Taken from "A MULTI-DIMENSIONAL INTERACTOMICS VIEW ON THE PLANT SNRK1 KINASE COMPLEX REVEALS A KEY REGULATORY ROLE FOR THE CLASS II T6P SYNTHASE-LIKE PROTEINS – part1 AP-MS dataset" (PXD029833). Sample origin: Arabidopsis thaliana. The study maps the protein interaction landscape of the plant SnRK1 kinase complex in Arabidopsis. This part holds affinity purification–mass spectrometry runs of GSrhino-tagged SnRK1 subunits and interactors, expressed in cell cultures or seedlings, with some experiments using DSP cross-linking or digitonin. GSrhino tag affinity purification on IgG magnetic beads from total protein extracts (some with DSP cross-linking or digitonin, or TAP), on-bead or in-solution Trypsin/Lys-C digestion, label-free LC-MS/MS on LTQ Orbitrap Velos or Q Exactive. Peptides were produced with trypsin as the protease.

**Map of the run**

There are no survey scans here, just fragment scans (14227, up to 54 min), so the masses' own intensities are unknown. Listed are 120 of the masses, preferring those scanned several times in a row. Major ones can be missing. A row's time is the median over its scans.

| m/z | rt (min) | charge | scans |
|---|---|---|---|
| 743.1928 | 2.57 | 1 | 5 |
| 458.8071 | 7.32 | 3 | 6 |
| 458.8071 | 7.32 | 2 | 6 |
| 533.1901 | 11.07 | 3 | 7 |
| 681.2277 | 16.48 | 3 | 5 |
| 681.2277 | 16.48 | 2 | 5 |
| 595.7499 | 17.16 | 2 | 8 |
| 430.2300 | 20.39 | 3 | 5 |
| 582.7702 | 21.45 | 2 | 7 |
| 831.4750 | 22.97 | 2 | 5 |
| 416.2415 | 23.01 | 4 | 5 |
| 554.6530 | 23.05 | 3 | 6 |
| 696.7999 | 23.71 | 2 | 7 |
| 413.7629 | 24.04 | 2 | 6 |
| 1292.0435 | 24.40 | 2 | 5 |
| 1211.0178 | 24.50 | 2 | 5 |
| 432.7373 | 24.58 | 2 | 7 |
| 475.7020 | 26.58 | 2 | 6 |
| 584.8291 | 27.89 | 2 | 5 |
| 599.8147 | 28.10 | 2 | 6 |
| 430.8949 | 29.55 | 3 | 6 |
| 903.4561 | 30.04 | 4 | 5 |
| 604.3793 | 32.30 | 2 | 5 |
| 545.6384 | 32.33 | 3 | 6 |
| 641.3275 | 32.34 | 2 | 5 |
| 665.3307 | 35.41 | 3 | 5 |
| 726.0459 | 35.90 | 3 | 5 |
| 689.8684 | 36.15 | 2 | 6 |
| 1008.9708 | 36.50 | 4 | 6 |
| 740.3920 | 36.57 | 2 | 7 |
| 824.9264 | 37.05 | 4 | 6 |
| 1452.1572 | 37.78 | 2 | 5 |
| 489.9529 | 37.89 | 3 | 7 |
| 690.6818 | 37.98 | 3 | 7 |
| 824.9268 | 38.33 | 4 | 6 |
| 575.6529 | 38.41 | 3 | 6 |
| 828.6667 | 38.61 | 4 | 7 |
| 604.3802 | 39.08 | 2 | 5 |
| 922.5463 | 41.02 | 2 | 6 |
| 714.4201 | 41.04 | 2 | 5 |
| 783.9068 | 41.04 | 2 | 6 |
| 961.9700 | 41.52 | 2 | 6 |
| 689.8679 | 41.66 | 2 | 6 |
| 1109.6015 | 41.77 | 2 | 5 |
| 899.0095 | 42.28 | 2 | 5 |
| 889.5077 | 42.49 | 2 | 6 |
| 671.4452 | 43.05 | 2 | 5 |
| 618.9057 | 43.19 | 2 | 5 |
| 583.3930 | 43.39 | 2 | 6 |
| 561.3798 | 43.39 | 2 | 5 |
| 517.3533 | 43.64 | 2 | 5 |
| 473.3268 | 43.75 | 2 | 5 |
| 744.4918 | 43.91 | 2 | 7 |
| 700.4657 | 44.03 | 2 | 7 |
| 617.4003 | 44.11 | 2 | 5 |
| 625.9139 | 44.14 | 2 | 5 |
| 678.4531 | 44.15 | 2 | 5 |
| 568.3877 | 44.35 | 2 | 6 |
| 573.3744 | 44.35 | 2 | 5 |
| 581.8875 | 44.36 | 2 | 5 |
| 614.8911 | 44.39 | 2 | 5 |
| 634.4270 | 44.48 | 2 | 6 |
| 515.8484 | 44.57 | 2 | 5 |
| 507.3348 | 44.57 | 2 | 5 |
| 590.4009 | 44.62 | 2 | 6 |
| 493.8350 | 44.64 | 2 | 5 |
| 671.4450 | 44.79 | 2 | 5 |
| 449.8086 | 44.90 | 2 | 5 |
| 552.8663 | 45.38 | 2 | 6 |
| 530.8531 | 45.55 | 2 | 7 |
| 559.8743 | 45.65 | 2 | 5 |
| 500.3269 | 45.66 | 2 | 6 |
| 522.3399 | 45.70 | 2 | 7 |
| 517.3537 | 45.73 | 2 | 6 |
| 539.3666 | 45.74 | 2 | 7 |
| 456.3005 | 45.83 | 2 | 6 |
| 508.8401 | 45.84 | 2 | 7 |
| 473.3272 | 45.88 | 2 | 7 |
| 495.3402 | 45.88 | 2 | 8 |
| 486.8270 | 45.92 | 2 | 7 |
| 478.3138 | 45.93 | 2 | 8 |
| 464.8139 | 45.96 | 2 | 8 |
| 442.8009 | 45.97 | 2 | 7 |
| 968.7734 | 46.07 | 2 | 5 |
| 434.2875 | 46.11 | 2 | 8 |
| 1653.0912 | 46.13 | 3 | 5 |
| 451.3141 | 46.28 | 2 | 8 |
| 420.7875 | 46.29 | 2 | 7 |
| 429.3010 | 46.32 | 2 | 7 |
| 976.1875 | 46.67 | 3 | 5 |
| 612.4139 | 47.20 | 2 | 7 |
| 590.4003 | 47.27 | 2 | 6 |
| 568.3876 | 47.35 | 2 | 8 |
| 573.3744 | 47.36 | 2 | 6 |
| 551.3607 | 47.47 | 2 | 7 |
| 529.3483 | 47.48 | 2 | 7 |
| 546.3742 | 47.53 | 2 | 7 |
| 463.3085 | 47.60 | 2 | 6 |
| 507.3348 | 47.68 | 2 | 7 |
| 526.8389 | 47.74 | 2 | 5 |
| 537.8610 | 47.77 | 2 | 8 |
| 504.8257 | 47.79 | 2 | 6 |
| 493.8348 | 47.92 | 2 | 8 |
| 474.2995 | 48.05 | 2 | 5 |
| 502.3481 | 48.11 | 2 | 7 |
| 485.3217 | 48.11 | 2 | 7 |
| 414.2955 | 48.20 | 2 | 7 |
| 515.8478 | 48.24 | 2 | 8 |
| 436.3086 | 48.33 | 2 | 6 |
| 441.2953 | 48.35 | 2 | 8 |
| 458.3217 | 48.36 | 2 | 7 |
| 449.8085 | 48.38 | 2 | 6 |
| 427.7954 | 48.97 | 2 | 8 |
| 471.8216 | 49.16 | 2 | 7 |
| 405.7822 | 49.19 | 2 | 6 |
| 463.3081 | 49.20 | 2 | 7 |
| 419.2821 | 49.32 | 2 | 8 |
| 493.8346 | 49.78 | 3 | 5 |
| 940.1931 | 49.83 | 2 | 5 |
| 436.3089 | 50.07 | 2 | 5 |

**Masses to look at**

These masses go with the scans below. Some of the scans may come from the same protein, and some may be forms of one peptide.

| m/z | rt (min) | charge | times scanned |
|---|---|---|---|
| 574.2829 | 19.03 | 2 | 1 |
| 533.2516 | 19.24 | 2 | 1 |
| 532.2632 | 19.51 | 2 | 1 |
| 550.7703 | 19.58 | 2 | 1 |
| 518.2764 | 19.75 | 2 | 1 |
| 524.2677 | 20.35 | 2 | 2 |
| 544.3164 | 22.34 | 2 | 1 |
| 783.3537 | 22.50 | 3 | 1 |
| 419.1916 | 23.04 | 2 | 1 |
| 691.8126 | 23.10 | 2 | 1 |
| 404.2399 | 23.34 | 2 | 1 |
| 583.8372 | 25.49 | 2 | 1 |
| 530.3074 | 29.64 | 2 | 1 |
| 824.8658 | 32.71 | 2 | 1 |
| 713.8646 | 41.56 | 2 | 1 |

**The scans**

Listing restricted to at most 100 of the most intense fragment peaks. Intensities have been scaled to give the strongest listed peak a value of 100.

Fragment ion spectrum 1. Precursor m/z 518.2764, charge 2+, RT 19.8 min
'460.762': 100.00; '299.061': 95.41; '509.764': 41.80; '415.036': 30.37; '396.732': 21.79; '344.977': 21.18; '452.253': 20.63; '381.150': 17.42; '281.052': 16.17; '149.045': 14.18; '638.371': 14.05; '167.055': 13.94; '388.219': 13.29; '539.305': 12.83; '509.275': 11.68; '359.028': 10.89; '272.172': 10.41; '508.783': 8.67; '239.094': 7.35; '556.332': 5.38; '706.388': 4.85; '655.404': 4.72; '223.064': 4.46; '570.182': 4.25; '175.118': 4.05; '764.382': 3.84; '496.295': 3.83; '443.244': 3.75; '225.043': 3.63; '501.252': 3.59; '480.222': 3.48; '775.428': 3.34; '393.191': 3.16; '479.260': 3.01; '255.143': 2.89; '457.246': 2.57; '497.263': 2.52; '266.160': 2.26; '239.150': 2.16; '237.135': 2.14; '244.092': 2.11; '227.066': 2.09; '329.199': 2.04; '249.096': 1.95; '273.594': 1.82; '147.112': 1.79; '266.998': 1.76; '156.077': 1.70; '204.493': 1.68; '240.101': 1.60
ID: DQHVQRPR (almost certain)
Source protein: DEAD-box ATP-dependent RNA helicase 37 (RH37, Q84W89)
Peak annotations: 175.118 y1; 227.066 b2-NH3; 237.135 internal HV; 244.092 b2; 255.143 y2-NH3; 272.172 y2; 381.150 b3; 388.219 y6-NH3++; 396.732 y6++; 452.253 y7-NH3++; 460.762 y7++; 480.222 b4; 509.275 prec-H2O++; 509.764 prec-NH3++; 539.305 y4-NH3; 556.332 y4; 638.371 y5-NH3; 655.404 y5; 764.382 b6; 775.428 y6-NH3

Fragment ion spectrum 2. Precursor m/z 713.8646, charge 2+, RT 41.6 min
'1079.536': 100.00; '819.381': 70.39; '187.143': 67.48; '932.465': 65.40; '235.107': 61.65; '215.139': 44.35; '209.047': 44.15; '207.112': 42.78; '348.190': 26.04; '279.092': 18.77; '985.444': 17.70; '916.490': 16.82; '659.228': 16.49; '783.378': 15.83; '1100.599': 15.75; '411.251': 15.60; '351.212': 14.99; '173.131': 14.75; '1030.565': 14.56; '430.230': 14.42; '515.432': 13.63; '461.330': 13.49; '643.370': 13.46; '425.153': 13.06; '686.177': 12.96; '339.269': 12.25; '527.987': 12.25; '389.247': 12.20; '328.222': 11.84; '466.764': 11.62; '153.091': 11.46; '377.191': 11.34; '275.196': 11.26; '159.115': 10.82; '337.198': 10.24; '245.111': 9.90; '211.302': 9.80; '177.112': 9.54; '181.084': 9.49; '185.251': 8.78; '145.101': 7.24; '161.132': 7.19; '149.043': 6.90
ID: no confident match

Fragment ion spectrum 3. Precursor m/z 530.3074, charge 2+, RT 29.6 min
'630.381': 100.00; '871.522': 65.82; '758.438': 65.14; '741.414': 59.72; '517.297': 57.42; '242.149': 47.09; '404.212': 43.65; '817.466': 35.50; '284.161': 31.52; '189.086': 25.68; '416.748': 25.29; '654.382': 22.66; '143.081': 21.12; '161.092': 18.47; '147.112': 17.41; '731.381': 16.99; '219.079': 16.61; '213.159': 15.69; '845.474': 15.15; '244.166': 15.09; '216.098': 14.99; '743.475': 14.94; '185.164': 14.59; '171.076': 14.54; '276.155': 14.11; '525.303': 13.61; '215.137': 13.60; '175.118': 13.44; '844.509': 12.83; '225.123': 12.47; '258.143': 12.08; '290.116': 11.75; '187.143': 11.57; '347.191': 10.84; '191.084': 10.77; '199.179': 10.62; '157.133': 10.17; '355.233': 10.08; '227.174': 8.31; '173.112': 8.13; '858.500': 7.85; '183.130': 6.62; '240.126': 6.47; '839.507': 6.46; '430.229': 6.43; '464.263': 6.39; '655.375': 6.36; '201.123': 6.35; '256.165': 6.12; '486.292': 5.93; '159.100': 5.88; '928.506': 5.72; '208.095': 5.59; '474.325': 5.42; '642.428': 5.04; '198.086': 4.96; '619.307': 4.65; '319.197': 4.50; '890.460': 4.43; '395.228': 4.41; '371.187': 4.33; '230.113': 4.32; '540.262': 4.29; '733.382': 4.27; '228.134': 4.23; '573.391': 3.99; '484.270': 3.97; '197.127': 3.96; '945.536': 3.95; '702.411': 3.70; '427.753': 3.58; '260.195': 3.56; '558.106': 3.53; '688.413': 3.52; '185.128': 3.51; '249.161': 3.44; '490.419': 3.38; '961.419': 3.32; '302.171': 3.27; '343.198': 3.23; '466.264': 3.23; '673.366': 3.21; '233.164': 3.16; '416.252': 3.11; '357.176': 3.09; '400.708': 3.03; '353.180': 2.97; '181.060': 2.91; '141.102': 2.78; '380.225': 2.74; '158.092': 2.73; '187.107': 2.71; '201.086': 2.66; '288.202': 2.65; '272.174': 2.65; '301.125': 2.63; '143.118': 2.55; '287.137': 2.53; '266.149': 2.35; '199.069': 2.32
ID: STLQILGAEK (almost certain)
Source protein: Nucleolar protein 56 (At1g56110, A0A178WNA8)
Peak annotations: 147.112 y1; 161.092 a2; 171.076 b2-H2O; 187.143 internal TL-CO; 189.086 b2; 197.127 internal TL-H2O; 199.179 internal IL-CO; 201.086 internal AE; 215.137 internal TL; 227.174 internal IL; 242.149 internal LQ; 258.143 y2-H2O; 276.155 y2; 284.161 b3-H2O; 302.171 b3; 343.198 internal TLQ; 347.191 y3; 355.233 internal LQI; 404.212 y4; 427.753 y8-NH3++; 430.229 b4; 517.297 y5; 525.303 b5-H2O; 630.381 y6; 741.414 y7-NH3; 758.438 y7; 871.522 y8

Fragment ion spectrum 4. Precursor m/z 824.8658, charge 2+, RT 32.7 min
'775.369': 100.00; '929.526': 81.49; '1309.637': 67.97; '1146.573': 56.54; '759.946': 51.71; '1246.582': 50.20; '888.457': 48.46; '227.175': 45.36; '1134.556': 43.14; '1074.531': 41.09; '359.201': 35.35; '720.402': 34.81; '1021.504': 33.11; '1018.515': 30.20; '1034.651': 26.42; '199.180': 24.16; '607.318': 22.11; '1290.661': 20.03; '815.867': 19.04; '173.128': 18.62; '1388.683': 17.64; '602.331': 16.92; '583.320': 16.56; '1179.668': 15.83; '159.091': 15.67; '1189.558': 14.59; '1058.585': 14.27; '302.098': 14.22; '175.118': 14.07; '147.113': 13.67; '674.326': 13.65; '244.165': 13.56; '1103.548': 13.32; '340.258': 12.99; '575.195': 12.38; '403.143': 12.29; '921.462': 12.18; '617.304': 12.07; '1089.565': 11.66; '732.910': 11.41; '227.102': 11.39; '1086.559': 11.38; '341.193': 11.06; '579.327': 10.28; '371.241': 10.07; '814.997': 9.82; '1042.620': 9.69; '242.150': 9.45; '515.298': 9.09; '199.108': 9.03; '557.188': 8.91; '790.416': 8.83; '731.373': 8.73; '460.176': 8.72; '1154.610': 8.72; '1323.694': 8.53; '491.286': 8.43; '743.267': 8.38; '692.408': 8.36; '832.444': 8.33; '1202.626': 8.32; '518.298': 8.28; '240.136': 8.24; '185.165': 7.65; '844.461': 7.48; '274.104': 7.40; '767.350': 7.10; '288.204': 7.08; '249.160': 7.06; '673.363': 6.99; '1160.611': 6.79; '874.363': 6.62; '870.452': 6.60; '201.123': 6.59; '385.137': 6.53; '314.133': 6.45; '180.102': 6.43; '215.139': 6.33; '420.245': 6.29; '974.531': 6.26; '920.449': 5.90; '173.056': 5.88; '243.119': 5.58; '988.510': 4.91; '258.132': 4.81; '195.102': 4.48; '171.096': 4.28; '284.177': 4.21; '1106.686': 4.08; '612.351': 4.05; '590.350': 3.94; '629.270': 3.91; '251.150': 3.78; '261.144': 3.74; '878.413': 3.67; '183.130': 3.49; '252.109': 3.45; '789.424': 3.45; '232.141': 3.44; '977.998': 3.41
ID: N(deam)GETGDWIGTFEGHK (almost certain)
Source protein: Serine-threonine kinase receptor-associated protein (At1g52730, Q9SSS7)
Peak annotations: 147.113 y1; 159.091 imm(W); 173.056 b2; 274.104 a3; 284.177 y2; 302.098 b3; 341.193 y3; 385.137 b4-H2O; 403.143 b4; 460.176 b5; 557.188 b6-H2O; 575.195 b6; 617.304 y5; 674.326 y12++; 743.267 b7-H2O; 767.350 y14++; 775.369 y7; 815.867 prec-H2O++; 870.452 y8-H2O; 874.363 b8; 888.457 y8; 1074.531 y9; 1189.558 y10; 1246.582 y11

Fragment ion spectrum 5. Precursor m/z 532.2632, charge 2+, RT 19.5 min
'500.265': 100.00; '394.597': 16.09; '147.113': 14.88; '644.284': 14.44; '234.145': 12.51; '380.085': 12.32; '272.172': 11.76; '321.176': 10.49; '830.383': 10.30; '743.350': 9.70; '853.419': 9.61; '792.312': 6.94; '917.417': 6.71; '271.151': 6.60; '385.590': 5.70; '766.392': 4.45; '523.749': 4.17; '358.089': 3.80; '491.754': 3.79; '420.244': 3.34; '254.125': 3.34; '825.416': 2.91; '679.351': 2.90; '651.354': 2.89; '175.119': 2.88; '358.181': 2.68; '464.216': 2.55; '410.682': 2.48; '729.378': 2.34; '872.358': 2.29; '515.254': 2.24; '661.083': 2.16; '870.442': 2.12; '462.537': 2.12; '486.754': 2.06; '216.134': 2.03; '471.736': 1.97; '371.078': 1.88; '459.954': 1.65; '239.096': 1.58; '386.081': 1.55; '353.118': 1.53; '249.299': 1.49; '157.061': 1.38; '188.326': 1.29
ID: NRPM(ox)EVSSK (almost certain)
Source protein: rRNA biogenesis protein RRP36 (At1g12650, Q8W1E4)
Peak annotations: 147.113 y1; 216.134 y2-H2O; 234.145 y2; 254.125 b2-NH3; 271.151 b2; 321.176 y3; 420.244 y4; 500.265 prec-CH4SO++; 523.749 prec-NH3++; 644.284 b5; 679.351 b6-CH4SO; 729.378 y7-CH4SO; 743.350 b6; 830.383 b7; 853.419 b8-CH4SO; 917.417 b8

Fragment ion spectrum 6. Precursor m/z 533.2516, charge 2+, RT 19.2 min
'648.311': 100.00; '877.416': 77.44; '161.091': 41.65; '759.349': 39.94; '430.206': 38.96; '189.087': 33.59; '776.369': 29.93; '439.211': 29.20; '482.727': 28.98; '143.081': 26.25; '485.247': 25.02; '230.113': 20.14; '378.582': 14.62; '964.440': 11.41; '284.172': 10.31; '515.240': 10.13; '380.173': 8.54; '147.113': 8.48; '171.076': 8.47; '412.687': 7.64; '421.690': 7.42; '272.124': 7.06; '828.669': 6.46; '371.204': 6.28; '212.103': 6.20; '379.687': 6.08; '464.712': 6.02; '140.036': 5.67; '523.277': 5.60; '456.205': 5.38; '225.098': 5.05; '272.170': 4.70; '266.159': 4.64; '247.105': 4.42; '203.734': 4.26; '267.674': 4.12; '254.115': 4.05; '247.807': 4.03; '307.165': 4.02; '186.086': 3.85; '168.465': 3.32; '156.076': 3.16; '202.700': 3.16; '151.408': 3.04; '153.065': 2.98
ID: TSTQYNSHK (almost certain)
Peak annotations: 147.113 y1; 161.091 a2; 171.076 b2-H2O; 189.087 b2; 212.103 internal TQ-H2O; 225.098 internal SH; 230.113 internal TQ; 266.159 y2-H2O; 272.124 b3-H2O; 284.172 y2; 371.204 y3; 379.687 y6-H2O++; 380.173 y6-NH3++; 430.206 y7-H2O++; 439.211 y7++; 482.727 y8++; 485.247 y4; 648.311 y5; 759.349 y6-NH3; 776.369 y6; 877.416 y7; 964.440 y8

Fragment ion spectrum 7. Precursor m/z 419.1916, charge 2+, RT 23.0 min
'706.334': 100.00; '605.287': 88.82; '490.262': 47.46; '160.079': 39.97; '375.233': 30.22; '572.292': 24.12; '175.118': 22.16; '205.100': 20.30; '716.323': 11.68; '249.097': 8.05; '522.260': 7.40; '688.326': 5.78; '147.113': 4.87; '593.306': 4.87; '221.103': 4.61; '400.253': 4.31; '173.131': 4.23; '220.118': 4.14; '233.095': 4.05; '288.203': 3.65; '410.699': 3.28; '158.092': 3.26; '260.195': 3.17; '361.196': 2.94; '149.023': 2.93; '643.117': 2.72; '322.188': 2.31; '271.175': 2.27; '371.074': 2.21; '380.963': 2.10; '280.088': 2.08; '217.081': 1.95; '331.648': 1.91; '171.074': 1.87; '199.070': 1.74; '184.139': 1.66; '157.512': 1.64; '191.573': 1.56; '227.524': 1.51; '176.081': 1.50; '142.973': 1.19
ID: MTDDSIR (almost certain)
Source protein: Cleavage and polyadenylation specificity factor subunit 1 (CPSF160, Q9FGR0)
Peak annotations: 158.092 y1-NH3; 175.118 y1; 199.070 internal TD-H2O; 205.100 a2; 217.081 internal TD; 233.095 b2; 271.175 y2-NH3; 288.203 y2; 375.233 y3; 490.262 y4; 605.287 y5; 688.326 y6-H2O; 706.334 y6

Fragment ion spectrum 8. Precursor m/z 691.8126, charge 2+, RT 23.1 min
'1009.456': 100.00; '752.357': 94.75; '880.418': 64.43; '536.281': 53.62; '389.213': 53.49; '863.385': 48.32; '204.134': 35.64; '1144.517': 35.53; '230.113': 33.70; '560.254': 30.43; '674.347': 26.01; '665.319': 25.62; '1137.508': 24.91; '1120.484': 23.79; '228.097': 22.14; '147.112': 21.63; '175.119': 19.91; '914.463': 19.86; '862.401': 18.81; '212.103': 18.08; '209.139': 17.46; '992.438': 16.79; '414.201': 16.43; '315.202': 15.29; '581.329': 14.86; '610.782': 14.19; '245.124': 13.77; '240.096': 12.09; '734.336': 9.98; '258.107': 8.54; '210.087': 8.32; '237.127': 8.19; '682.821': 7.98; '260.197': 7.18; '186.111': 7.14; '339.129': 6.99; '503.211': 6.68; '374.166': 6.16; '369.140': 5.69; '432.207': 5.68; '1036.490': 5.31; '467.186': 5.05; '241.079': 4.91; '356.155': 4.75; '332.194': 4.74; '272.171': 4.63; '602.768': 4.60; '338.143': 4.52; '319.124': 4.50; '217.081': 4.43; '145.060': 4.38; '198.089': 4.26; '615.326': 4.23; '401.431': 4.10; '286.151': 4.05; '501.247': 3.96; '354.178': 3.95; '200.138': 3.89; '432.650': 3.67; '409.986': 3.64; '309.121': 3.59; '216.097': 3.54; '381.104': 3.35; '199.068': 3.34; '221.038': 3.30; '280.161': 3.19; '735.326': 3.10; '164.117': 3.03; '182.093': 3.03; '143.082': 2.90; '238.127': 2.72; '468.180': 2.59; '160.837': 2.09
ID: GSTQEQSEFGQGK (almost certain)
Source protein: Protein RRP6-like 2 (RRP6L2, A9LLI7)
Peak annotations: 145.060 b2; 147.112 y1; 198.089 internal QS-H2O; 204.134 y2; 212.103 internal TQ-H2O; 216.097 internal QS; 217.081 internal SE; 228.097 b3-H2O; 230.113 internal TQ; 240.096 internal QE-H2O; 258.107 internal QE; 332.194 y3; 356.155 b4-H2O; 374.166 b4; 389.213 y4; 503.211 b5; 536.281 y5; 560.254 y10-H2O++; 610.782 y11-H2O++; 665.319 y6; 735.326 y7-NH3; 752.357 y7; 862.401 y8-H2O; 863.385 y8-NH3; 880.418 y8; 992.438 y9-NH3; 1009.456 y9; 1120.484 y10-NH3; 1137.508 y10

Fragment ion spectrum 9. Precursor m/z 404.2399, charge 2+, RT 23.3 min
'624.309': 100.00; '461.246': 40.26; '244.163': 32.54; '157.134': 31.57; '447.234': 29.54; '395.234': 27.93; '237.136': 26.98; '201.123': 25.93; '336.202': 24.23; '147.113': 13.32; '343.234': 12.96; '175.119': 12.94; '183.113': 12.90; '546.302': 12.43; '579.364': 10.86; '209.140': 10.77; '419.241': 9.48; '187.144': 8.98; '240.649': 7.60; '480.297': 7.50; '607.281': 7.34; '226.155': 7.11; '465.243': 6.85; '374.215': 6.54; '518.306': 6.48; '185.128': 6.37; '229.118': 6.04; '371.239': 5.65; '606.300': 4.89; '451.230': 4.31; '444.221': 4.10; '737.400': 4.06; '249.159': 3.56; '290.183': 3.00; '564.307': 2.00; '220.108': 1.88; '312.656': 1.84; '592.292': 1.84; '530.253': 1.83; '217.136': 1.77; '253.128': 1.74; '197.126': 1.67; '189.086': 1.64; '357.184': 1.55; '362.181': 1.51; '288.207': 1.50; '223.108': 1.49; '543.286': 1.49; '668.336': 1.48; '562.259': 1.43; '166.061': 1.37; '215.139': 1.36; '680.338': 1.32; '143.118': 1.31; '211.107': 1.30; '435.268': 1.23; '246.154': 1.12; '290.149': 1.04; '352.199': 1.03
ID: EVVHVPK (almost certain)
Source protein: rRNA biogenesis protein RRP36 (At1g12650, Q8W1E4)
Peak annotations: 147.113 y1; 201.123 a2; 211.107 b2-H2O; 226.155 y2-H2O; 229.118 b2; 240.649 y4++; 244.163 y2; 290.183 y5++; 336.202 internal VVH; 343.234 y3; 395.234 prec-H2O++; 435.268 internal VVHV; 447.234 b4-H2O; 465.243 b4; 480.297 y4; 546.302 b5-H2O; 564.307 b5; 579.364 y5

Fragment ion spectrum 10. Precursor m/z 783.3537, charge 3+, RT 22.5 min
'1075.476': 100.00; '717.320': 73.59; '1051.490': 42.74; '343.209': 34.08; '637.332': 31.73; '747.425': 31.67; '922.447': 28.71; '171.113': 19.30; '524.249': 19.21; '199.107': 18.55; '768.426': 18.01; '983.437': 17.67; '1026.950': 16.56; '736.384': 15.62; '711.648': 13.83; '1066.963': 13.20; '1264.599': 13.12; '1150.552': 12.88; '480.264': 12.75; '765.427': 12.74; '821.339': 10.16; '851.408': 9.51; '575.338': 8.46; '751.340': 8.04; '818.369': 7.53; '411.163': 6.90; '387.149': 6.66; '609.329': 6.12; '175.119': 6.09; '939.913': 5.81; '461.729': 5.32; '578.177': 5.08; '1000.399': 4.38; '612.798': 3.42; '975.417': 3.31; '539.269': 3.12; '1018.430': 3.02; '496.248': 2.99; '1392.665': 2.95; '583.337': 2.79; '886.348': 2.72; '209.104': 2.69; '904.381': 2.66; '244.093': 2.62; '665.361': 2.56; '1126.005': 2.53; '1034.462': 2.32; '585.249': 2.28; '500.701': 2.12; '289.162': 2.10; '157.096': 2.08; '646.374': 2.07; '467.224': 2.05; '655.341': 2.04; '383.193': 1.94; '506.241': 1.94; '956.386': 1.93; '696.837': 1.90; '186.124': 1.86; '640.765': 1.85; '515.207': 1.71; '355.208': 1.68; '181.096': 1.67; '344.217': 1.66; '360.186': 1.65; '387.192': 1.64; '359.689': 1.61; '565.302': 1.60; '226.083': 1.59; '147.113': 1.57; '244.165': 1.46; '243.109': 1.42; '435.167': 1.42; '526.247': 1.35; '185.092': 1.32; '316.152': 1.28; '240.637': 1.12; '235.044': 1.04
ID: PTPSSDQNEQNVEADQQHPAR (almost certain)
Source protein: O-fucosyltransferase family protein (AT9943_LOCUS21813, A0A7G2FJJ1)
Peak annotations: 157.096 internal PS-CO; 171.113 a2; 175.119 y1; 181.096 b2-H2O; 185.092 internal PS; 199.107 b2; 240.637 y4++; 243.109 internal QN; 244.093 internal DQ; 343.209 y3; 360.186 y6-NH3++; 383.193 b4; 387.149 internal PSSD; 461.729 y8++; 480.264 y4; 515.207 internal PSSDQ; 526.247 y9++; 585.249 b6; 696.837 y12++; 717.320 y19+++; 736.384 y6; 818.369 y14++; 851.408 y7; 922.447 y8; 939.913 y16++; 956.386 b9; 983.437 y17++; 1018.430 y18-NH3++; 1026.950 y18++; 1034.462 y9-NH3; 1051.490 y9; 1066.963 y19-NH3++; 1075.476 y19++; 1126.005 y20++; 1150.552 y10; 1264.599 y11; 1392.665 y12

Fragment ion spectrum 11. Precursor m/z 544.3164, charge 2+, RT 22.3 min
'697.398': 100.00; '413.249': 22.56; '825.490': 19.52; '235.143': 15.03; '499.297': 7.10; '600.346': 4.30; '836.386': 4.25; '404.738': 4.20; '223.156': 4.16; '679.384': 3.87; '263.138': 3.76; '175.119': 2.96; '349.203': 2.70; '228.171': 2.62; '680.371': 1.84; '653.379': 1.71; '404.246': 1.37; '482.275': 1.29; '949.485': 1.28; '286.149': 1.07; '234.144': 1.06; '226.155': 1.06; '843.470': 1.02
ID: YVKPTPVQR (almost certain)
Source protein: DEAD-box ATP-dependent RNA helicase 37 (RH37, Q84W89) (or a close relative)
Peak annotations: 175.119 y1; 226.155 internal KP; 228.171 internal VK; 235.143 a2; 263.138 b2; 286.149 y2-NH3; 349.203 y6++; 404.246 y7-H2O++; 404.738 y7-NH3++; 413.249 y7++; 482.275 y4-NH3; 499.297 y4; 600.346 y5; 679.384 y6-H2O; 680.371 y6-NH3; 697.398 y6; 825.490 y7

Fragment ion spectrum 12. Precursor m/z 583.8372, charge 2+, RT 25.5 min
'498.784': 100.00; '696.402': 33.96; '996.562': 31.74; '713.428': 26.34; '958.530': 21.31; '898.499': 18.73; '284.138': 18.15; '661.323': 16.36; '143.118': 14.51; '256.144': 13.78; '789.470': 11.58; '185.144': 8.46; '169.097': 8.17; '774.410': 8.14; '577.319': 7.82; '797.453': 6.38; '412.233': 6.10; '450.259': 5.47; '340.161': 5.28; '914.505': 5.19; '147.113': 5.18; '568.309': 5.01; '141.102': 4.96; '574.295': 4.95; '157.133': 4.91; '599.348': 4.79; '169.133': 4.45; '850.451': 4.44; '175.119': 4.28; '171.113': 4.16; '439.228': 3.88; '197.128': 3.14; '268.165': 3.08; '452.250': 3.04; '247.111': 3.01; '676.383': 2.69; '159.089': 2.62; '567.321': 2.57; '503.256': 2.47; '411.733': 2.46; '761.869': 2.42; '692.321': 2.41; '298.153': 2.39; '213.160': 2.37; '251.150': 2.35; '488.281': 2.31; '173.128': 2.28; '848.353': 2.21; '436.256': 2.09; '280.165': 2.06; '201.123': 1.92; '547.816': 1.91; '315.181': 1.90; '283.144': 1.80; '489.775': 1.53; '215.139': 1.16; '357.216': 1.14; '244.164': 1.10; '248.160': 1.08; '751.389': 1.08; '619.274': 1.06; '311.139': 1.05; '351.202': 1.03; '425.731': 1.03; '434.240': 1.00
ID: AVPWKPNQVK (more likely than not)
Source protein: rRNA biogenesis protein RRP36 (At1g12650, Q8W1E4), if the peptide is right
Peak annotations: 143.118 a2; 147.113 y1; 159.089 imm(W); 169.133 internal VP-CO; 171.113 b2; 197.128 internal VP; 256.144 internal PW-CO; 268.165 b3; 284.138 internal PW; 315.181 internal WK; 340.161 internal PNQ; 357.216 y6++; 412.233 internal PWK; 439.228 internal PNQV; 450.259 y7++; 452.250 b8-H2O++; 488.281 y4; 498.784 y8++; 568.309 y5-NH3; 696.402 y6-NH3; 713.428 y6; 751.389 internal PWKPNQ; 996.562 y8

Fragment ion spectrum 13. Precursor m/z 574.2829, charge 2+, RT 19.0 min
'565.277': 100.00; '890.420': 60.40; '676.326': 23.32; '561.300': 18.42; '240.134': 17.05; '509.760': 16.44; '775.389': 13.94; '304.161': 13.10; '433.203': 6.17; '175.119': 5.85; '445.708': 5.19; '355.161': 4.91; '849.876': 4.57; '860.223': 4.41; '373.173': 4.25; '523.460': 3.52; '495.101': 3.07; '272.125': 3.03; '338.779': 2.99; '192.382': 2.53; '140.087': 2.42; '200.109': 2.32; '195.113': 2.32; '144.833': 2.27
ID: EKDVDKEER (almost certain)
Source protein: Splicing factor, CC1-like protein (At2g16940, F4ILE1)
Peak annotations: 175.119 y1; 240.134 b2-H2O; 304.161 y2; 355.161 b3-H2O; 373.173 b3; 433.203 y3; 445.708 y7++; 509.760 y8++; 561.300 y4; 565.277 prec-H2O++; 676.326 y5; 775.389 y6; 890.420 y7

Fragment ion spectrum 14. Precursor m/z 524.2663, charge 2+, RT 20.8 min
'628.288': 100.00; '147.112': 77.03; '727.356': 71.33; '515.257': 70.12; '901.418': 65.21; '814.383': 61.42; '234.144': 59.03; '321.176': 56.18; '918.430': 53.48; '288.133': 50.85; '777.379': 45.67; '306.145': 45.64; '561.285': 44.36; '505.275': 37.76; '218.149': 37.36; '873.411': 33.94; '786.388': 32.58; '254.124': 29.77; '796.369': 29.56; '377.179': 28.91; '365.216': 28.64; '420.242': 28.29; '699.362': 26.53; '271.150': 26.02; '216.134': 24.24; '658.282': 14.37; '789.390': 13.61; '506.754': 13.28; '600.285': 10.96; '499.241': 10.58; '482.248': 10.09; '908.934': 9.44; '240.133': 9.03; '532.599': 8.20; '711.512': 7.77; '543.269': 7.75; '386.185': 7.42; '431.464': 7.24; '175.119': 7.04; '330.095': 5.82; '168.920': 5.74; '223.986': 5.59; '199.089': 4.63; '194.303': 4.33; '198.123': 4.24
Against scan 5, this peptide measures about 15.99 Da lighter. The peaks in common include scan 5's b2, y1, y2, y3 and y4. Moved by the same mass: that scan's b5 to 628.288, b6 to 727.356, b7 to 814.383, b8 to 901.418.
ID: NRPMEVSSK (almost certain)
Source protein: rRNA biogenesis protein RRP36 (At1g12650, Q8W1E4)
Peak annotations: 147.112 y1; 216.134 y2-H2O; 234.144 y2; 254.124 b2-NH3; 271.150 b2; 321.176 y3; 420.242 y4; 499.241 b4; 515.257 prec-H2O++; 628.288 b5; 699.362 a6; 727.356 b6; 777.379 y7; 786.388 a7; 796.369 b7-H2O; 814.383 b7; 901.418 b8

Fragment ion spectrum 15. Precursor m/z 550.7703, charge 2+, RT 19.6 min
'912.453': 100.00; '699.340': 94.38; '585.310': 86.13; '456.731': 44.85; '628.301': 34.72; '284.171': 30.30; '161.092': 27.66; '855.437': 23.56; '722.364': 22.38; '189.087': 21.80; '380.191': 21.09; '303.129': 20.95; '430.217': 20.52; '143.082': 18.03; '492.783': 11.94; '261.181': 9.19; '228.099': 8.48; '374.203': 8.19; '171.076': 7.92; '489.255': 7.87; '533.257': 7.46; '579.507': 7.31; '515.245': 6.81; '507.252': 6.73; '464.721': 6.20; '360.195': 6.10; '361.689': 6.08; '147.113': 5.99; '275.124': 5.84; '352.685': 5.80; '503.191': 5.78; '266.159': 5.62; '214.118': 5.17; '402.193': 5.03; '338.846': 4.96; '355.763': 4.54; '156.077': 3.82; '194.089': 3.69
ID: STGGVATQDHK (almost certain)
Source protein: ARM repeat superfamily protein (Q9LHK2)
Peak annotations: 147.113 y1; 161.092 a2; 171.076 b2-H2O; 189.087 b2; 214.118 internal GGV; 228.099 b3-H2O; 266.159 y2-H2O; 284.171 y2; 303.129 b4; 374.203 a5; 402.193 b5; 456.731 y9++; 507.252 y10++; 628.301 y5; 699.340 y6; 855.437 y8; 912.453 y9

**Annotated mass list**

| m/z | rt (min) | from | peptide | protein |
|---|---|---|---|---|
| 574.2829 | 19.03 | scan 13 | EKDVDKEER | Splicing factor, CC1-like protein (F4ILE1) |
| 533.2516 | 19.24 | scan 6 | TSTQYNSHK | - |
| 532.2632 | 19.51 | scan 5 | NRPM(ox)EVSSK | rRNA biogenesis protein RRP36 (Q8W1E4) |
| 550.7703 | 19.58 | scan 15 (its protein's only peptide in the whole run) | STGGVATQDHK | ARM repeat superfamily protein (Q9LHK2) (rests on one peptide) |
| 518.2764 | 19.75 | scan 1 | DQHVQRPR | RH37 |
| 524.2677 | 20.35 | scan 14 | NRPMEVSSK | rRNA biogenesis protein RRP36 (Q8W1E4) |
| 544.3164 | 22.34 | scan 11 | YVKPTPVQR | RH37 (or a close relative) |
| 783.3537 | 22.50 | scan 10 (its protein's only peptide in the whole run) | PTPSSDQNEQNVEADQQHPAR | O-fucosyltransferase family protein (A0A7G2FJJ1) (rests on one peptide) |
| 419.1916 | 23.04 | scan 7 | MTDDSIR | CPSF160 |
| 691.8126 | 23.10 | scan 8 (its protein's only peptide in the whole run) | GSTQEQSEFGQGK | RRP6L2 (rests on one peptide) |
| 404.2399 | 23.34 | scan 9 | EVVHVPK | rRNA biogenesis protein RRP36 (Q8W1E4) |
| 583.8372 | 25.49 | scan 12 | AVPWKPNQVK (uncertain) | rRNA biogenesis protein RRP36 (Q8W1E4), if the peptide is right |
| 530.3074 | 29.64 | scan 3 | STLQILGAEK | Nucleolar protein 56 (A0A178WNA8) |
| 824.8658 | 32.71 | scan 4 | N(deam)GETGDWIGTFEGHK | Serine-threonine kinase receptor-associated protein (Q9SSS7) |
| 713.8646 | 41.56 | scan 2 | no label | - |

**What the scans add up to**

- Scans 1 and 11: 2 peptides of DEAD-box ATP-dependent RNA helicase 37 (RH37, Q84W89). These scans cover residues 179-187 and 224-231 of its 633 residues. 1 of the peptides could also come from a close relative.
- Scans 5, 9 and 14: 2 peptides of rRNA biogenesis protein RRP36 (At1g12650, Q8W1E4). These scans cover residues 77-85 and 93-99 of its 248 residues. Scan 12 may belong here too.